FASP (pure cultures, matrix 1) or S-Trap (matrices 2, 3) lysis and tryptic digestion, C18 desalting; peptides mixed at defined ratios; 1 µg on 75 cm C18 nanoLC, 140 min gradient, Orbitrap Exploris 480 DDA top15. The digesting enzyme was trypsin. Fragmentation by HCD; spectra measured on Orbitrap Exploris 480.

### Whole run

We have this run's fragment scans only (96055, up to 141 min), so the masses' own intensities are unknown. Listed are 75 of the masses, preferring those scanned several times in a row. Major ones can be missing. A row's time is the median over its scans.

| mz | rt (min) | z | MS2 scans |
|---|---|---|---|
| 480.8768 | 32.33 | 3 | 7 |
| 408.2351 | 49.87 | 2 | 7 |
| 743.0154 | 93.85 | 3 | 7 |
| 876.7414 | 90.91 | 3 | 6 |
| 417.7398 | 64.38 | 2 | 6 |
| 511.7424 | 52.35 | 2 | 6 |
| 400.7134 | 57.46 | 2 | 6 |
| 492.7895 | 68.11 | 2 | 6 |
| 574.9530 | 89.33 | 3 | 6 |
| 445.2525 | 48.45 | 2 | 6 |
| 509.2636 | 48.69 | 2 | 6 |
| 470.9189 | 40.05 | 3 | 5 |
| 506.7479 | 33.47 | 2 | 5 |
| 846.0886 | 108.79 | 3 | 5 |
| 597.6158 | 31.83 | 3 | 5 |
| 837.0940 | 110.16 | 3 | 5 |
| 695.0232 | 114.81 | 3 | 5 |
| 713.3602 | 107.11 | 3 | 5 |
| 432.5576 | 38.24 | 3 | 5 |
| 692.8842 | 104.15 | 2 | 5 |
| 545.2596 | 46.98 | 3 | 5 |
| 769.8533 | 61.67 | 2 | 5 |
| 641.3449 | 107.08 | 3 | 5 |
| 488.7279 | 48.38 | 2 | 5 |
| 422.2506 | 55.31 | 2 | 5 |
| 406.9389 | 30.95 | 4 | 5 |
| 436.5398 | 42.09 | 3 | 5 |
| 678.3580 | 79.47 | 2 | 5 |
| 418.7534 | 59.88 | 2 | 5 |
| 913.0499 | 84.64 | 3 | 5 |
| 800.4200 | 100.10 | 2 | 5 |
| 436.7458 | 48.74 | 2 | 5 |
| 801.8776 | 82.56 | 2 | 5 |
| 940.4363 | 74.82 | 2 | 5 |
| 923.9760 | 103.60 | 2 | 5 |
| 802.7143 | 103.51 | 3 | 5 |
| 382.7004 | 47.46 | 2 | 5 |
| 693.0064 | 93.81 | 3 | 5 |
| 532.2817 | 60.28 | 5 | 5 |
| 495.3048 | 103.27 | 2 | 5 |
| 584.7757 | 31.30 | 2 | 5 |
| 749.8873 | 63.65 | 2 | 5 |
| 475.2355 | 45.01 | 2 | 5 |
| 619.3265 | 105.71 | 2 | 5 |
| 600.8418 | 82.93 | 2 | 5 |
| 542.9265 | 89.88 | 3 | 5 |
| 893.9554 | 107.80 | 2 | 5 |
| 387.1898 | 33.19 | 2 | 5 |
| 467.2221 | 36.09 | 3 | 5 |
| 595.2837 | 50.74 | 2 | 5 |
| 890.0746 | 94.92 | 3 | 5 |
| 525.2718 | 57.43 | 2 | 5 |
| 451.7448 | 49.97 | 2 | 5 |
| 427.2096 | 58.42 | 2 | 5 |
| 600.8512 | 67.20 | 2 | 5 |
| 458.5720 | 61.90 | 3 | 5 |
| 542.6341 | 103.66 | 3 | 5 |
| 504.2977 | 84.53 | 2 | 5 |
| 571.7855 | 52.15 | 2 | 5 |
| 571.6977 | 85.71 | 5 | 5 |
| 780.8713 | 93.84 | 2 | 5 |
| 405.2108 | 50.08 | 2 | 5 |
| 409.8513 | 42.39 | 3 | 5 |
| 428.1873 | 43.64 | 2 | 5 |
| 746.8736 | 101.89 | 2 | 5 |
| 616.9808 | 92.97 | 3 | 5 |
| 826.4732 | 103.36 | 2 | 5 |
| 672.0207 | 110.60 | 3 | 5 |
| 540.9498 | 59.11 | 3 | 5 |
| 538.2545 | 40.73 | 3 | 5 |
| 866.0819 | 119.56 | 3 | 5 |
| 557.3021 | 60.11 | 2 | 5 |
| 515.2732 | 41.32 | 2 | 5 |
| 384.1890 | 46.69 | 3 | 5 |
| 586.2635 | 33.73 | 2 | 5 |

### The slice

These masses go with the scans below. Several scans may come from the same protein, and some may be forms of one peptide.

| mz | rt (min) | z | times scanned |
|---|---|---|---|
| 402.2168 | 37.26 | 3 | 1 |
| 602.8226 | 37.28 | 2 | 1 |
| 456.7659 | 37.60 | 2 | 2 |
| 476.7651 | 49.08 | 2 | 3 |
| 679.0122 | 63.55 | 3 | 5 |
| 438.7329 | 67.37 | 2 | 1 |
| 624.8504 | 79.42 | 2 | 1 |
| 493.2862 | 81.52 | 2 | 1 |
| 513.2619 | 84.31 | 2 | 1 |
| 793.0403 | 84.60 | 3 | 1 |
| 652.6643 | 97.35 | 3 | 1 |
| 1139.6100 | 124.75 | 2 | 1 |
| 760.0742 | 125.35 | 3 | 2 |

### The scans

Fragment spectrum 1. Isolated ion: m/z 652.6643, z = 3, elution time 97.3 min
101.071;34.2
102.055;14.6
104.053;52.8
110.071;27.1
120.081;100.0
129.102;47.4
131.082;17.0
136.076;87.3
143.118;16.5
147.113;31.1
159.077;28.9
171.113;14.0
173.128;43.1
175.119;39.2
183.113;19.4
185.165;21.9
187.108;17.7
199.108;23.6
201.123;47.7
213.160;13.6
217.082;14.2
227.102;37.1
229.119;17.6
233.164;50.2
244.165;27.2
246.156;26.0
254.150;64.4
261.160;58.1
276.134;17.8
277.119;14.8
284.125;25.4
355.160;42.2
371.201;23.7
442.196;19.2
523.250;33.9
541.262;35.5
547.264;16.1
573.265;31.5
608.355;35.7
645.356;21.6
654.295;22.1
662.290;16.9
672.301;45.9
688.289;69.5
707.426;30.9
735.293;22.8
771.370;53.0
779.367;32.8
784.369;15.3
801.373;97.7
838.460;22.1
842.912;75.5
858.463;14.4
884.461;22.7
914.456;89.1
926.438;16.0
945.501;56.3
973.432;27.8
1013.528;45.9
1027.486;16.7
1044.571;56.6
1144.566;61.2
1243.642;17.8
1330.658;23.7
Peak labels: 147.113 [y1], 371.201 [y3], 573.265 [y5], 688.289 [y6], 801.373 [y7], 914.456 [y8], 1013.528 [y9], 1144.566 [y10], 1243.642 [y11], 1330.658 [y12], 842.912 [y16(2+)], 159.077 [b2], 129.102 [y1-18], 254.150 [b3-18], 131.082 [a2], 244.165 [a3], 284.125 [internal PEG], 355.160 [internal PEGA], 442.196 [internal PEGAS], 541.262 [internal PEGASV], 102.055 [imm. E], 104.053 [imm. M], 110.071 [imm. H]
Assignment: ASIPEGASVMVILDSDHSK (99%)
Source protein: Uncharacterized protein (RL0241, Q1MMS2, Rhizobium johnstonii)

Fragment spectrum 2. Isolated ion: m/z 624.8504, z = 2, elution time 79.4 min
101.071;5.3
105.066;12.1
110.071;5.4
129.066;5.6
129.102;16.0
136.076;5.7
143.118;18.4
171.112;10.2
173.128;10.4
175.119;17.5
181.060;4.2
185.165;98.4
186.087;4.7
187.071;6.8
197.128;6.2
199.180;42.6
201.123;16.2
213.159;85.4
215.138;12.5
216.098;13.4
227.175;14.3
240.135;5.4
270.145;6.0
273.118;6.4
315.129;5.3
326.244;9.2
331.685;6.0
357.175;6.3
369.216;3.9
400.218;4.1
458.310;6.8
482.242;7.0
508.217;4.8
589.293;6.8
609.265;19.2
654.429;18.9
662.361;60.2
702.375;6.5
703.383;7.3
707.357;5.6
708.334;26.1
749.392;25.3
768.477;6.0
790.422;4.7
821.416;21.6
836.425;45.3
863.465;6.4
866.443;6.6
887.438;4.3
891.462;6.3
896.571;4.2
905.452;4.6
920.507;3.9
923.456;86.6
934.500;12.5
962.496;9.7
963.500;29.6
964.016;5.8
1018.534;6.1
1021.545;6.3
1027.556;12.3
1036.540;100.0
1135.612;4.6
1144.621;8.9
Peak labels: 175.119 [y1], 662.361 [y6], 331.685 [y6(2+)], 749.392 [y7], 836.425 [y8], 923.456 [y9], 1036.540 [y10], 1135.612 [y11], 213.159 [b2], 326.244 [b3], 905.452 [y9-18], 1018.534 [y10-18], 185.165 [a2], 173.128 [internal LS-28], 201.123 [internal LS], 136.076 [imm. Y]
Assignment: LVLSSSPGGYLR (99%)
Source protein: Uncharacterized protein (RL0241, Q1MMS2, Rhizobium johnstonii)
Probably co-isolated: GAGELLVTSMDR (2+), giving 129.066 [b2], 186.087 [b3], 315.129 [b4], 508.217 [y4], 609.265 [y5], 708.334 [y6], 821.416 [y7], 934.500 [y8]

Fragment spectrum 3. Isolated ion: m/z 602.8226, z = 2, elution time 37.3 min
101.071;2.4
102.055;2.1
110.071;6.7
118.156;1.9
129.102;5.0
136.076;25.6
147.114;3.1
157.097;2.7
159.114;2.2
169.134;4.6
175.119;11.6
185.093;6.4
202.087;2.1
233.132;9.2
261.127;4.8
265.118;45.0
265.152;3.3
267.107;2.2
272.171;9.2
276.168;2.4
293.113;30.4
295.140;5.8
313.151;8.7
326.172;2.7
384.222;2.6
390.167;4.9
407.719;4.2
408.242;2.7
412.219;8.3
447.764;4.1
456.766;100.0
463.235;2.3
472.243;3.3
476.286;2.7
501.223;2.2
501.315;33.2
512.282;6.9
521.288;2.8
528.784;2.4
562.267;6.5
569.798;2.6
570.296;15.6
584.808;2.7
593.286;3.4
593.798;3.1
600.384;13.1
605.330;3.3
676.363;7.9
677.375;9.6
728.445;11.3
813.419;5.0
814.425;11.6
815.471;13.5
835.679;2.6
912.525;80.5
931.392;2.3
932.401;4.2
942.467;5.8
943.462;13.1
Peak labels: 175.119 [y1], 501.315 [y4], 600.384 [y5], 728.445 [y6], 815.471 [y7], 408.242 [y7(2+)], 912.525 [y8], 456.766 [y8(2+)], 521.288 [y9(2+)], 293.113 [b2], 390.167 [b3], 447.764 [y8-18(2+)], 512.282 [y9-18(2+)], 265.118 [a2], 157.097 [internal PS-28], 185.093 [internal PS], 295.140 [internal PSQ-18], 313.151 [internal PSQ], 412.219 [internal PSQV], 101.071 [imm. Q], 102.055 [imm. E], 136.076 [imm. Y]
Assignment: YEPSQVPTKR (99%)
Source protein: Uncharacterized protein (RL0241, Q1MMS2, Rhizobium johnstonii)
Probably co-isolated: M(+15.99)IEHAETLSR (2+), giving 261.127 [b2], 476.286 [y4], 605.330 [y5], 676.363 [y6], 813.419 [y7], 942.467 [y8]

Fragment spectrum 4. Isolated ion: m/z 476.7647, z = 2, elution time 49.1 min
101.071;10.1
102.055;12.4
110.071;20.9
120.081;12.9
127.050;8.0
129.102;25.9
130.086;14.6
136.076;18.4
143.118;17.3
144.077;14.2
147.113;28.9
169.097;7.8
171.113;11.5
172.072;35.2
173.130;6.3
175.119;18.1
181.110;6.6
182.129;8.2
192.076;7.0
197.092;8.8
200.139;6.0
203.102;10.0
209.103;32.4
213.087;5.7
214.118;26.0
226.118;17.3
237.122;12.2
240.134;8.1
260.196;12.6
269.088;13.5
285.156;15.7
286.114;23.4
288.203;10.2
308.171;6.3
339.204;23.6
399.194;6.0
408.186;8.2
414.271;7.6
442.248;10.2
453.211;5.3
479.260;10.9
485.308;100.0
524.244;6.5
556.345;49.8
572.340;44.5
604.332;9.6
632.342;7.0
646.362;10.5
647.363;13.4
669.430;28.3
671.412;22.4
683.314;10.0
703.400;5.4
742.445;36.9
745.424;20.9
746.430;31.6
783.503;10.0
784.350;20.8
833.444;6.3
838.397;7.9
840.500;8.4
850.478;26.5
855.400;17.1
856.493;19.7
Peak labels: 175.119 [y1], 288.203 [y2], 209.103 [b2], 308.171 [b3], 181.110 [a2], 102.055 [imm. E], 110.071 [imm. H]
Assignment: AHVLDELR (85%)
Source protein: Uncharacterized protein (RL0241, Q1MMS2, Rhizobium johnstonii)

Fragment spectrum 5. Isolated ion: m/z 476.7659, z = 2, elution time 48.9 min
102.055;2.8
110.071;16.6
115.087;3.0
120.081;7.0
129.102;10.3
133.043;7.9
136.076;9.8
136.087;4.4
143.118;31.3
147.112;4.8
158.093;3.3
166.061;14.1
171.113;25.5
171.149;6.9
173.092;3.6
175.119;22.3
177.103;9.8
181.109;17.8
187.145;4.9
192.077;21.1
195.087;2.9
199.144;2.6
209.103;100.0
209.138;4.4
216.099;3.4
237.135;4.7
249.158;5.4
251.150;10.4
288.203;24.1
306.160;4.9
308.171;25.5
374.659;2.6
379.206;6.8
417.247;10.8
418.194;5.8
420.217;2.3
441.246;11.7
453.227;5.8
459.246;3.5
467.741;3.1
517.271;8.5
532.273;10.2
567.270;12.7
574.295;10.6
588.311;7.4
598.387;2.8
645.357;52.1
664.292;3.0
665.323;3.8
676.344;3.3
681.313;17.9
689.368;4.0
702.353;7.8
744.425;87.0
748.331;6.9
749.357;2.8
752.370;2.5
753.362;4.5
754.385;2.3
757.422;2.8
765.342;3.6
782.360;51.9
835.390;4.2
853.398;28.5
The same precursor as scan 4 and at about the same time. The peaks in common include scan 4's b2, b3, y1 and y2.
Peak labels: 175.119 [y1], 288.203 [y2], 417.247 [y3], 532.273 [y4], 645.357 [y5], 744.425 [y6], 441.246 [y7(2+)], 209.103 [b2], 308.171 [b3], 665.323 [b6], 158.093 [y1-17], 181.109 [a2], 209.138 [internal HV-28], 237.135 [internal HV], 102.055 [imm. E], 110.071 [imm. H]
Assignment: AHVLDELR (99%)
Source protein: Uncharacterized protein (RL0241, Q1MMS2, Rhizobium johnstonii)
Probably co-isolated: VATNNFMR (2+), giving 171.113 [b2], 306.160 [y2], 453.227 [y3], 567.270 [y4], 681.313 [y5], 782.360 [y6], 853.398 [y7]

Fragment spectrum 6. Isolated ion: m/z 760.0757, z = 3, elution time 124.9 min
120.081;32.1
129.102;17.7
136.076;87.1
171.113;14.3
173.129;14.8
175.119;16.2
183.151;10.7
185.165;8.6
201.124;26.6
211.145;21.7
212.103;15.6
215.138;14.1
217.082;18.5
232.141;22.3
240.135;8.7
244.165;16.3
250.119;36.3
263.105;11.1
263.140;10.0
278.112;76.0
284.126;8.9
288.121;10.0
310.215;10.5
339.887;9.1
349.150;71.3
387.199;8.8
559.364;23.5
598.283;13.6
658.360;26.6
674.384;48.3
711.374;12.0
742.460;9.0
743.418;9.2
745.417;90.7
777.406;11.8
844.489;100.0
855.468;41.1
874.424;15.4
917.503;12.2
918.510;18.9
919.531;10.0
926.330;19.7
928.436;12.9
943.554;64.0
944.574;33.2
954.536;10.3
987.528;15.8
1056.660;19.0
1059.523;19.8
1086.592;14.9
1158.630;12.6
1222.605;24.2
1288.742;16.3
Peak labels: 175.119 [y1], 232.141 [y2], 559.364 [y5], 674.384 [y6], 745.417 [y7], 844.489 [y8], 943.554 [y9], 1056.660 [y10], 278.112 [b2], 349.150 [b3], 658.360 [b6], 874.424 [b8], 1059.523 [b10], 250.119 [a2], 171.113 [internal VA], 173.129 [internal VT-28], 183.151 [internal PL-28], 201.124 [internal VT], 211.145 [internal PL], 215.138 [internal TI], 217.082 [internal TD], 288.121 [internal ADT], 310.215 [internal PLV], 136.076 [imm. Y]
Assignment: NYAPLVTDGQYLVVADTILGR (99%)
Source protein: Uncharacterized protein (RL0241, Q1MMS2, Rhizobium johnstonii)

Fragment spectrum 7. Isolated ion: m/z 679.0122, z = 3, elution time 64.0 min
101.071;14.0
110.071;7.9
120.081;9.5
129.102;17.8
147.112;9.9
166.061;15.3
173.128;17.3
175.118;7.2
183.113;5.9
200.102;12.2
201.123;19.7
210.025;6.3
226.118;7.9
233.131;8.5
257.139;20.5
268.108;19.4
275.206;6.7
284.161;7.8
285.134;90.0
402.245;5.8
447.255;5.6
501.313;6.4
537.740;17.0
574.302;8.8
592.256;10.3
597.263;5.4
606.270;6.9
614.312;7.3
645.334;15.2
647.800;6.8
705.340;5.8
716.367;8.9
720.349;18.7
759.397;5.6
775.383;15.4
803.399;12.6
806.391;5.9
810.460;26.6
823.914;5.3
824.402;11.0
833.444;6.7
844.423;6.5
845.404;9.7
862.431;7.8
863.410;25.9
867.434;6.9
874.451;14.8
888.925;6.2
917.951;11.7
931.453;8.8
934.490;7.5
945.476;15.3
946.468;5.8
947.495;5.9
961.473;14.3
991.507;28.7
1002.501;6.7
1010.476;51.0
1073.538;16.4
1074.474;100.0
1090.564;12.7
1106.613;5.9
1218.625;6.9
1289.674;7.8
Peak labels: none made
Assignment: unassigned

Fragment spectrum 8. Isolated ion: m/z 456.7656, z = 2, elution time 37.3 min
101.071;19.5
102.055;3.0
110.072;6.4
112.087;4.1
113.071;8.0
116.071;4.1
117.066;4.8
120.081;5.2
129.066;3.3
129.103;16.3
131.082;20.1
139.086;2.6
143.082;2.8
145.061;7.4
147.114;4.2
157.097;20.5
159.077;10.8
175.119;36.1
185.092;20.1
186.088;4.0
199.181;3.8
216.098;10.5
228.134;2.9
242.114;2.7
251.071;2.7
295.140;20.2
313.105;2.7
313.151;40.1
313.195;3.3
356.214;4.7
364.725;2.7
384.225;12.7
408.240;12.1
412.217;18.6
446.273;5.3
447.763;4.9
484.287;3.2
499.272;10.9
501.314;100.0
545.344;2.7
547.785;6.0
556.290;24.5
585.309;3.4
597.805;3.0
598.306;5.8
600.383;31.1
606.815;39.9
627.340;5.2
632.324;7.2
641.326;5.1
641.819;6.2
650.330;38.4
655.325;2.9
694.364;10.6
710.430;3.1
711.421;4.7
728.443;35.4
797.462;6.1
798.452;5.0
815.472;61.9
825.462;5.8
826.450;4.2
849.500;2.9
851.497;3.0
Against scan 3, the neutral mass is about 292.11 Da lighter. The peaks in common include that scan's y1, y4, y5, y6, y7 and y7(2+).
Peak labels: 175.119 [y1], 501.314 [y4], 600.383 [y5], 728.443 [y6], 364.725 [y6(2+)], 815.472 [y7], 408.240 [y7(2+)], 185.092 [b2], 313.151 [b3], 412.217 [b4], 484.287 [y4-17], 710.430 [y6-18], 711.421 [y6-17], 356.214 [y6-17(2+)], 797.462 [y7-18], 798.452 [y7-17], 295.140 [b3-18], 157.097 [a2], 384.225 [a4], 447.763 [parent-18(2+)], 216.098 [internal SQ], 228.134 [internal QV], 101.071 [imm. Q], 112.087 [imm. R-17]
Assignment: PSQVPTKR (99%)
Source protein: Uncharacterized protein (RL0241, Q1MMS2, Rhizobium johnstonii)

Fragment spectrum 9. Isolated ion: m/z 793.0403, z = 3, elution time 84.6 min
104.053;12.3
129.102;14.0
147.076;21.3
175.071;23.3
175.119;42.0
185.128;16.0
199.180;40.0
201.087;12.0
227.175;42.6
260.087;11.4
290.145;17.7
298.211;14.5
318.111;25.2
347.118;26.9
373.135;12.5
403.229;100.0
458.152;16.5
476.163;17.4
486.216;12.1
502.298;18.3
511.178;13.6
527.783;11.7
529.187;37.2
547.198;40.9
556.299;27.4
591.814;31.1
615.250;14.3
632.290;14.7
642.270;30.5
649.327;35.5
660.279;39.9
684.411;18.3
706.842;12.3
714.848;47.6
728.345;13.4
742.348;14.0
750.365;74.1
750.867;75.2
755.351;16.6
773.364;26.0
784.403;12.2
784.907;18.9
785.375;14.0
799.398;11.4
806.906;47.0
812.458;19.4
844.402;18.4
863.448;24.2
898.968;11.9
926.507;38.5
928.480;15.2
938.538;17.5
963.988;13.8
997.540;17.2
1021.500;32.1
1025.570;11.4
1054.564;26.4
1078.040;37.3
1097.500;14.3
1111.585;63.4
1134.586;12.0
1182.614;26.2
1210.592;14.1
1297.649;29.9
Peak labels: none made
Assignment: unidentified

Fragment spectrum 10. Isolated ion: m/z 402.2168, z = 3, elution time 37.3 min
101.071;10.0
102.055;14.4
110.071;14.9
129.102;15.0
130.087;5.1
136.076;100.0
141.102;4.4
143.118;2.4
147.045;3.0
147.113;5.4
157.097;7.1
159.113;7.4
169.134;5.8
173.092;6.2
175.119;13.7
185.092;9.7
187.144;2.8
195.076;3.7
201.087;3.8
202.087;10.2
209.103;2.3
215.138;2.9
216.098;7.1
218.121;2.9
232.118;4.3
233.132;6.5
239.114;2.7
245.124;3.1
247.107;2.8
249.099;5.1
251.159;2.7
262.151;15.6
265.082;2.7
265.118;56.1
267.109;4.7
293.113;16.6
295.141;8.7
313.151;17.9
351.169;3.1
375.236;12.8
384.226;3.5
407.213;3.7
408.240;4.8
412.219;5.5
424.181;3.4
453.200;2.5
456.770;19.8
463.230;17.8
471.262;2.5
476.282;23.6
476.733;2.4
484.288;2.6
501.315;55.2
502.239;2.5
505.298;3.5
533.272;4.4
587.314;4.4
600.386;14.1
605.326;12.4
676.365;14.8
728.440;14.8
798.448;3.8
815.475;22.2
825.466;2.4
Same neutral mass as scan 3, at another charge and at about the same time. The peaks in common include scan 3's b2, y1, y4, y5, y6, y7, y7(2+) and y8(2+).
Peak labels: 175.119 [y1], 501.315 [y4], 251.159 [y4(2+)], 600.386 [y5], 728.440 [y6], 815.475 [y7], 408.240 [y7(2+)], 456.770 [y8(2+)], 293.113 [b2], 484.288 [y4-17], 798.448 [y7-17], 265.118 [a2], 157.097 [internal PS-28], 185.092 [internal PS], 216.098 [internal SQ], 295.141 [internal PSQ-18], 313.151 [internal PSQ], 412.219 [internal PSQV], 101.071 [imm. Q], 102.055 [imm. E], 136.076 [imm. Y]
Assignment: YEPSQVPTKR (99%)
Source protein: Uncharacterized protein (RL0241, Q1MMS2, Rhizobium johnstonii)
Probably co-isolated: M(+15.99)IEHAETLSR (3+), giving 262.151 [y2], 375.236 [y3], 476.282 [y4], 605.326 [y5], 676.365 [y6]

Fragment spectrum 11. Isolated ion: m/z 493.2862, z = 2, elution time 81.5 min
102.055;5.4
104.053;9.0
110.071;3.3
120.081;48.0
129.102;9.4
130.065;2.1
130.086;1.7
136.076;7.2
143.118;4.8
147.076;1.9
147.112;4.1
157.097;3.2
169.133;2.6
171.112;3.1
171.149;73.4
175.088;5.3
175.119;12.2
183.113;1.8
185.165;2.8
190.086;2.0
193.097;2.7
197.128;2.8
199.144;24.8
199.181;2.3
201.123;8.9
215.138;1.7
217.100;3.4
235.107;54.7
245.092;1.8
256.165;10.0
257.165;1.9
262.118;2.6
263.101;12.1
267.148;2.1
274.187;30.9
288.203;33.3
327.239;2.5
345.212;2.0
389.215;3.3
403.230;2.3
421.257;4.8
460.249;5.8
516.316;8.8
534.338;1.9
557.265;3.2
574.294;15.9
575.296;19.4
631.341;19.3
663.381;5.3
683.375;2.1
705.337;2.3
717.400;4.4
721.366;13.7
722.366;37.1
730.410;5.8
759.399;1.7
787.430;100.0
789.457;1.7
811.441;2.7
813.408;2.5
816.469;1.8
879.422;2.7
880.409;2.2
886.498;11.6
Peak labels: 175.119 [y1], 288.203 [y2], 403.230 [y3], 516.316 [y4], 631.341 [y5], 730.410 [y6], 787.430 [y7], 886.498 [y8], 199.144 [b2], 256.165 [b3], 171.149 [a2], 129.102 [internal VG-28], 157.097 [internal VG]
Assignment: VVGVDIDIR (99%)
Source protein: Uncharacterized protein (RL0241, Q1MMS2, Rhizobium johnstonii)
Probably co-isolated: DFFNADVR (2+), giving 263.101 [b2], 274.187 [y2], 389.215 [y3], 460.249 [y4], 574.294 [y5], 721.366 [y6]

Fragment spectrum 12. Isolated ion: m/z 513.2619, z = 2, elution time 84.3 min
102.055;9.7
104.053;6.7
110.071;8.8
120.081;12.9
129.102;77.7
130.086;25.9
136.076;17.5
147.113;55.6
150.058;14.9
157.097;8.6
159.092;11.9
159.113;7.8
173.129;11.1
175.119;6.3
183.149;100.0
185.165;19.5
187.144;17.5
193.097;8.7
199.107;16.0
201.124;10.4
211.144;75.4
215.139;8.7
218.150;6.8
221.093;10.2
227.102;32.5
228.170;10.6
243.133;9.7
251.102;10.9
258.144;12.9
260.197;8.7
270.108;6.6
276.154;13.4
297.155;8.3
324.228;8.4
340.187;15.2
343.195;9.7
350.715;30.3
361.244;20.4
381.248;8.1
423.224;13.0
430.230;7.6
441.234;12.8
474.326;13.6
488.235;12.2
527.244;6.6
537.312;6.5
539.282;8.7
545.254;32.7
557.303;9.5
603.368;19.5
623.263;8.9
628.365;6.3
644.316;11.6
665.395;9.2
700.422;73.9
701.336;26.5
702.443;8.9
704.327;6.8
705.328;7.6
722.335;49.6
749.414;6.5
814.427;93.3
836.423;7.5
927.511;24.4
Peak labels: none made
Assignment: no peptide assigned
Seems to contain ions of: VKDYTDLPEITLK (3+), giving 147.113 [y1], 228.170 [b2], 260.197 [y2], 343.195 [b3], 361.244 [y3], 474.326 [y4], 603.368 [y5], 700.422 [y6], 722.335 [b6]

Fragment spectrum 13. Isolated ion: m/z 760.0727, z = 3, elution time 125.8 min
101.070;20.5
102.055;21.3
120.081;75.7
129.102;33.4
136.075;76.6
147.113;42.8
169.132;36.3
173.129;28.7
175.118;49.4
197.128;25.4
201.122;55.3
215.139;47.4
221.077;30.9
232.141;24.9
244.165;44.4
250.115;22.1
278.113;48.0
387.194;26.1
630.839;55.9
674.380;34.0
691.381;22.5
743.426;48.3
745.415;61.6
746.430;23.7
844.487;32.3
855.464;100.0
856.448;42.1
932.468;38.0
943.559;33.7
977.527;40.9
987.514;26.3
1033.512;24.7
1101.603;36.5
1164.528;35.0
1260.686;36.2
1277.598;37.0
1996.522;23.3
Same precursor as scan 6. Recurring here: scan 6's b2, y1, y2, y6, y7, y8 and y9.
Peak labels: 175.118 [y1], 232.141 [y2], 674.380 [y6], 745.415 [y7], 844.487 [y8], 943.559 [y9], 278.113 [b2], 250.115 [a2], 101.070 [imm. Q], 136.075 [imm. Y]
Assignment: NYAPLVTDGQYLVVADTILGR (90%)
Source protein: Uncharacterized protein (RL0241, Q1MMS2, Rhizobium johnstonii)

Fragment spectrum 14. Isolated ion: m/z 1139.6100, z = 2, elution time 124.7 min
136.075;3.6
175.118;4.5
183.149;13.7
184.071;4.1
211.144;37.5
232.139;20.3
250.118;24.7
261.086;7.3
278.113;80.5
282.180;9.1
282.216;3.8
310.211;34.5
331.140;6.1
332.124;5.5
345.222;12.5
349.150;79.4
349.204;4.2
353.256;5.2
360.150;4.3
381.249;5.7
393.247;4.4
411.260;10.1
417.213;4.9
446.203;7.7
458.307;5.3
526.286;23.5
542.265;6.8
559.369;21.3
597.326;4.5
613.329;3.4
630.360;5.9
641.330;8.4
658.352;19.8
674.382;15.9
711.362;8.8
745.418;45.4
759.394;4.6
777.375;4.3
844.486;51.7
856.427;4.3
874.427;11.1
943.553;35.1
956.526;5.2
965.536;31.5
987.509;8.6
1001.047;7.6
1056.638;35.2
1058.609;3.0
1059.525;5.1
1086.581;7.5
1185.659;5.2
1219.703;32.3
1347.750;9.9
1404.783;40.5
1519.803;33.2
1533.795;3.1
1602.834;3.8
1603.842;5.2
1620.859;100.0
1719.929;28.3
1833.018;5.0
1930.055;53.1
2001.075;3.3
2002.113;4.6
Same neutral mass as scan 6, in a different charge state and at about the same time. Shared peaks include scan 6's b8, y1, y2, y6, y7, y8, y9 and y10.
Peak labels: 175.118 [y1], 232.139 [y2], 345.222 [y3], 458.307 [y4], 674.382 [y6], 745.418 [y7], 844.486 [y8], 943.553 [y9], 1056.638 [y10], 1219.703 [y11], 1347.750 [y12], 1404.783 [y13], 1519.803 [y14], 1620.859 [y15], 1719.929 [y16], 1833.018 [y17], 1930.055 [y18], 965.536 [y18(2+)], 2001.075 [y19], 1001.047 [y19(2+)], 278.113 [b2], 349.150 [b3], 446.203 [b4], 658.352 [b6], 759.394 [b7], 874.427 [b8], 1533.795 [b14], 1602.834 [y15-18], 1603.842 [y15-17], 956.526 [y18-18(2+)], 261.086 [b2-17], 331.140 [b3-18], 332.124 [b3-17], 542.265 [b5-17], 641.330 [b6-17], 856.427 [b8-18], 250.118 [a2], 630.360 [a6], 183.149 [internal PL-28], 211.144 [internal PL], 282.180 [internal APL], 310.211 [internal PLV], 381.249 [internal APLV], 411.260 [internal PLVT], 526.286 [internal PLVTD], 136.075 [imm. Y]
Assignment: NYAPLVTDGQYLVVADTILGR (99%)
Source protein: Uncharacterized protein (RL0241, Q1MMS2, Rhizobium johnstonii)

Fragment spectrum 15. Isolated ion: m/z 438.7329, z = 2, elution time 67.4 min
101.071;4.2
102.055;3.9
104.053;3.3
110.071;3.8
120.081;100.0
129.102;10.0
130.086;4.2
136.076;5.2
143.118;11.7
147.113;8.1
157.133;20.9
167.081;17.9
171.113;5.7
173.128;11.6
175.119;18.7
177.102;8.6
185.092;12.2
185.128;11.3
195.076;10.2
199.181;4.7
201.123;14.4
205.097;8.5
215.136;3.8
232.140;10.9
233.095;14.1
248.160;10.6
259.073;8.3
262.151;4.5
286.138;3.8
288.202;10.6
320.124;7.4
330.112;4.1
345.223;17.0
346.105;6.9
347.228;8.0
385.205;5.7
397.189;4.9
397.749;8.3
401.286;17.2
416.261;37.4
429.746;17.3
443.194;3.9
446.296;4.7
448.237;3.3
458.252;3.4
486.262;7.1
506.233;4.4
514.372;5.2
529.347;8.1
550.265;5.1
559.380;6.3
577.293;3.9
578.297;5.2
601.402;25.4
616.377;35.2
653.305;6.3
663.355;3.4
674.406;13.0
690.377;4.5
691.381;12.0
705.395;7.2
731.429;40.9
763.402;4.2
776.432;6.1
Peak labels: 175.119 [y1], 232.140 [y2], 345.223 [y3], 416.261 [y4], 529.347 [y5], 616.377 [y6], 330.112 [b3-18], 443.194 [b4-18], 102.055 [a1], 233.095 [a2], 320.124 [a3], 104.053 [imm. M]
Assignment: EMSLALGR (99%)
Source protein: Uncharacterized protein (RL0241, Q1MMS2, Rhizobium johnstonii)

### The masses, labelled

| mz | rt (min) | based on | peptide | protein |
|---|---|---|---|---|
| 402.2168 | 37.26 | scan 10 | YEPSQVPTKR | Uncharacterized protein (Q1MMS2) |
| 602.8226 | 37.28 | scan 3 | YEPSQVPTKR | Uncharacterized protein (Q1MMS2) |
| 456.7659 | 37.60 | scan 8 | PSQVPTKR | Uncharacterized protein (Q1MMS2) |
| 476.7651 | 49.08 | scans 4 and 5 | AHVLDELR | Uncharacterized protein (Q1MMS2) |
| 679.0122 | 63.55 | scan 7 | unassigned | - |
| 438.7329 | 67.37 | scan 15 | EMSLALGR | Uncharacterized protein (Q1MMS2) |
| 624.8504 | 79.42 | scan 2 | LVLSSSPGGYLR | Uncharacterized protein (Q1MMS2) |
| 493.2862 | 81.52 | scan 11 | VVGVDIDIR | Uncharacterized protein (Q1MMS2) |
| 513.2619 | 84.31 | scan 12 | unassigned | - |
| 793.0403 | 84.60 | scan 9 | unassigned | - |
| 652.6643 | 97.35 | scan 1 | ASIPEGASVMVILDSDHSK | Uncharacterized protein (Q1MMS2) |
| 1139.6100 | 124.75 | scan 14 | NYAPLVTDGQYLVVADTILGR | Uncharacterized protein (Q1MMS2) |
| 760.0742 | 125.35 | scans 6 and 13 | NYAPLVTDGQYLVVADTILGR | Uncharacterized protein (Q1MMS2) |

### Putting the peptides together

- Scans 1, 2, 3, 4, 5, 6, 8, 10, 11, 13, 14 and 15: 8 peptides of Uncharacterized protein (RL0241, Q1MMS2, Rhizobium johnstonii). These scans cover residues 16-23, 102-110, 144-201 and 235-246 of its 250 residues.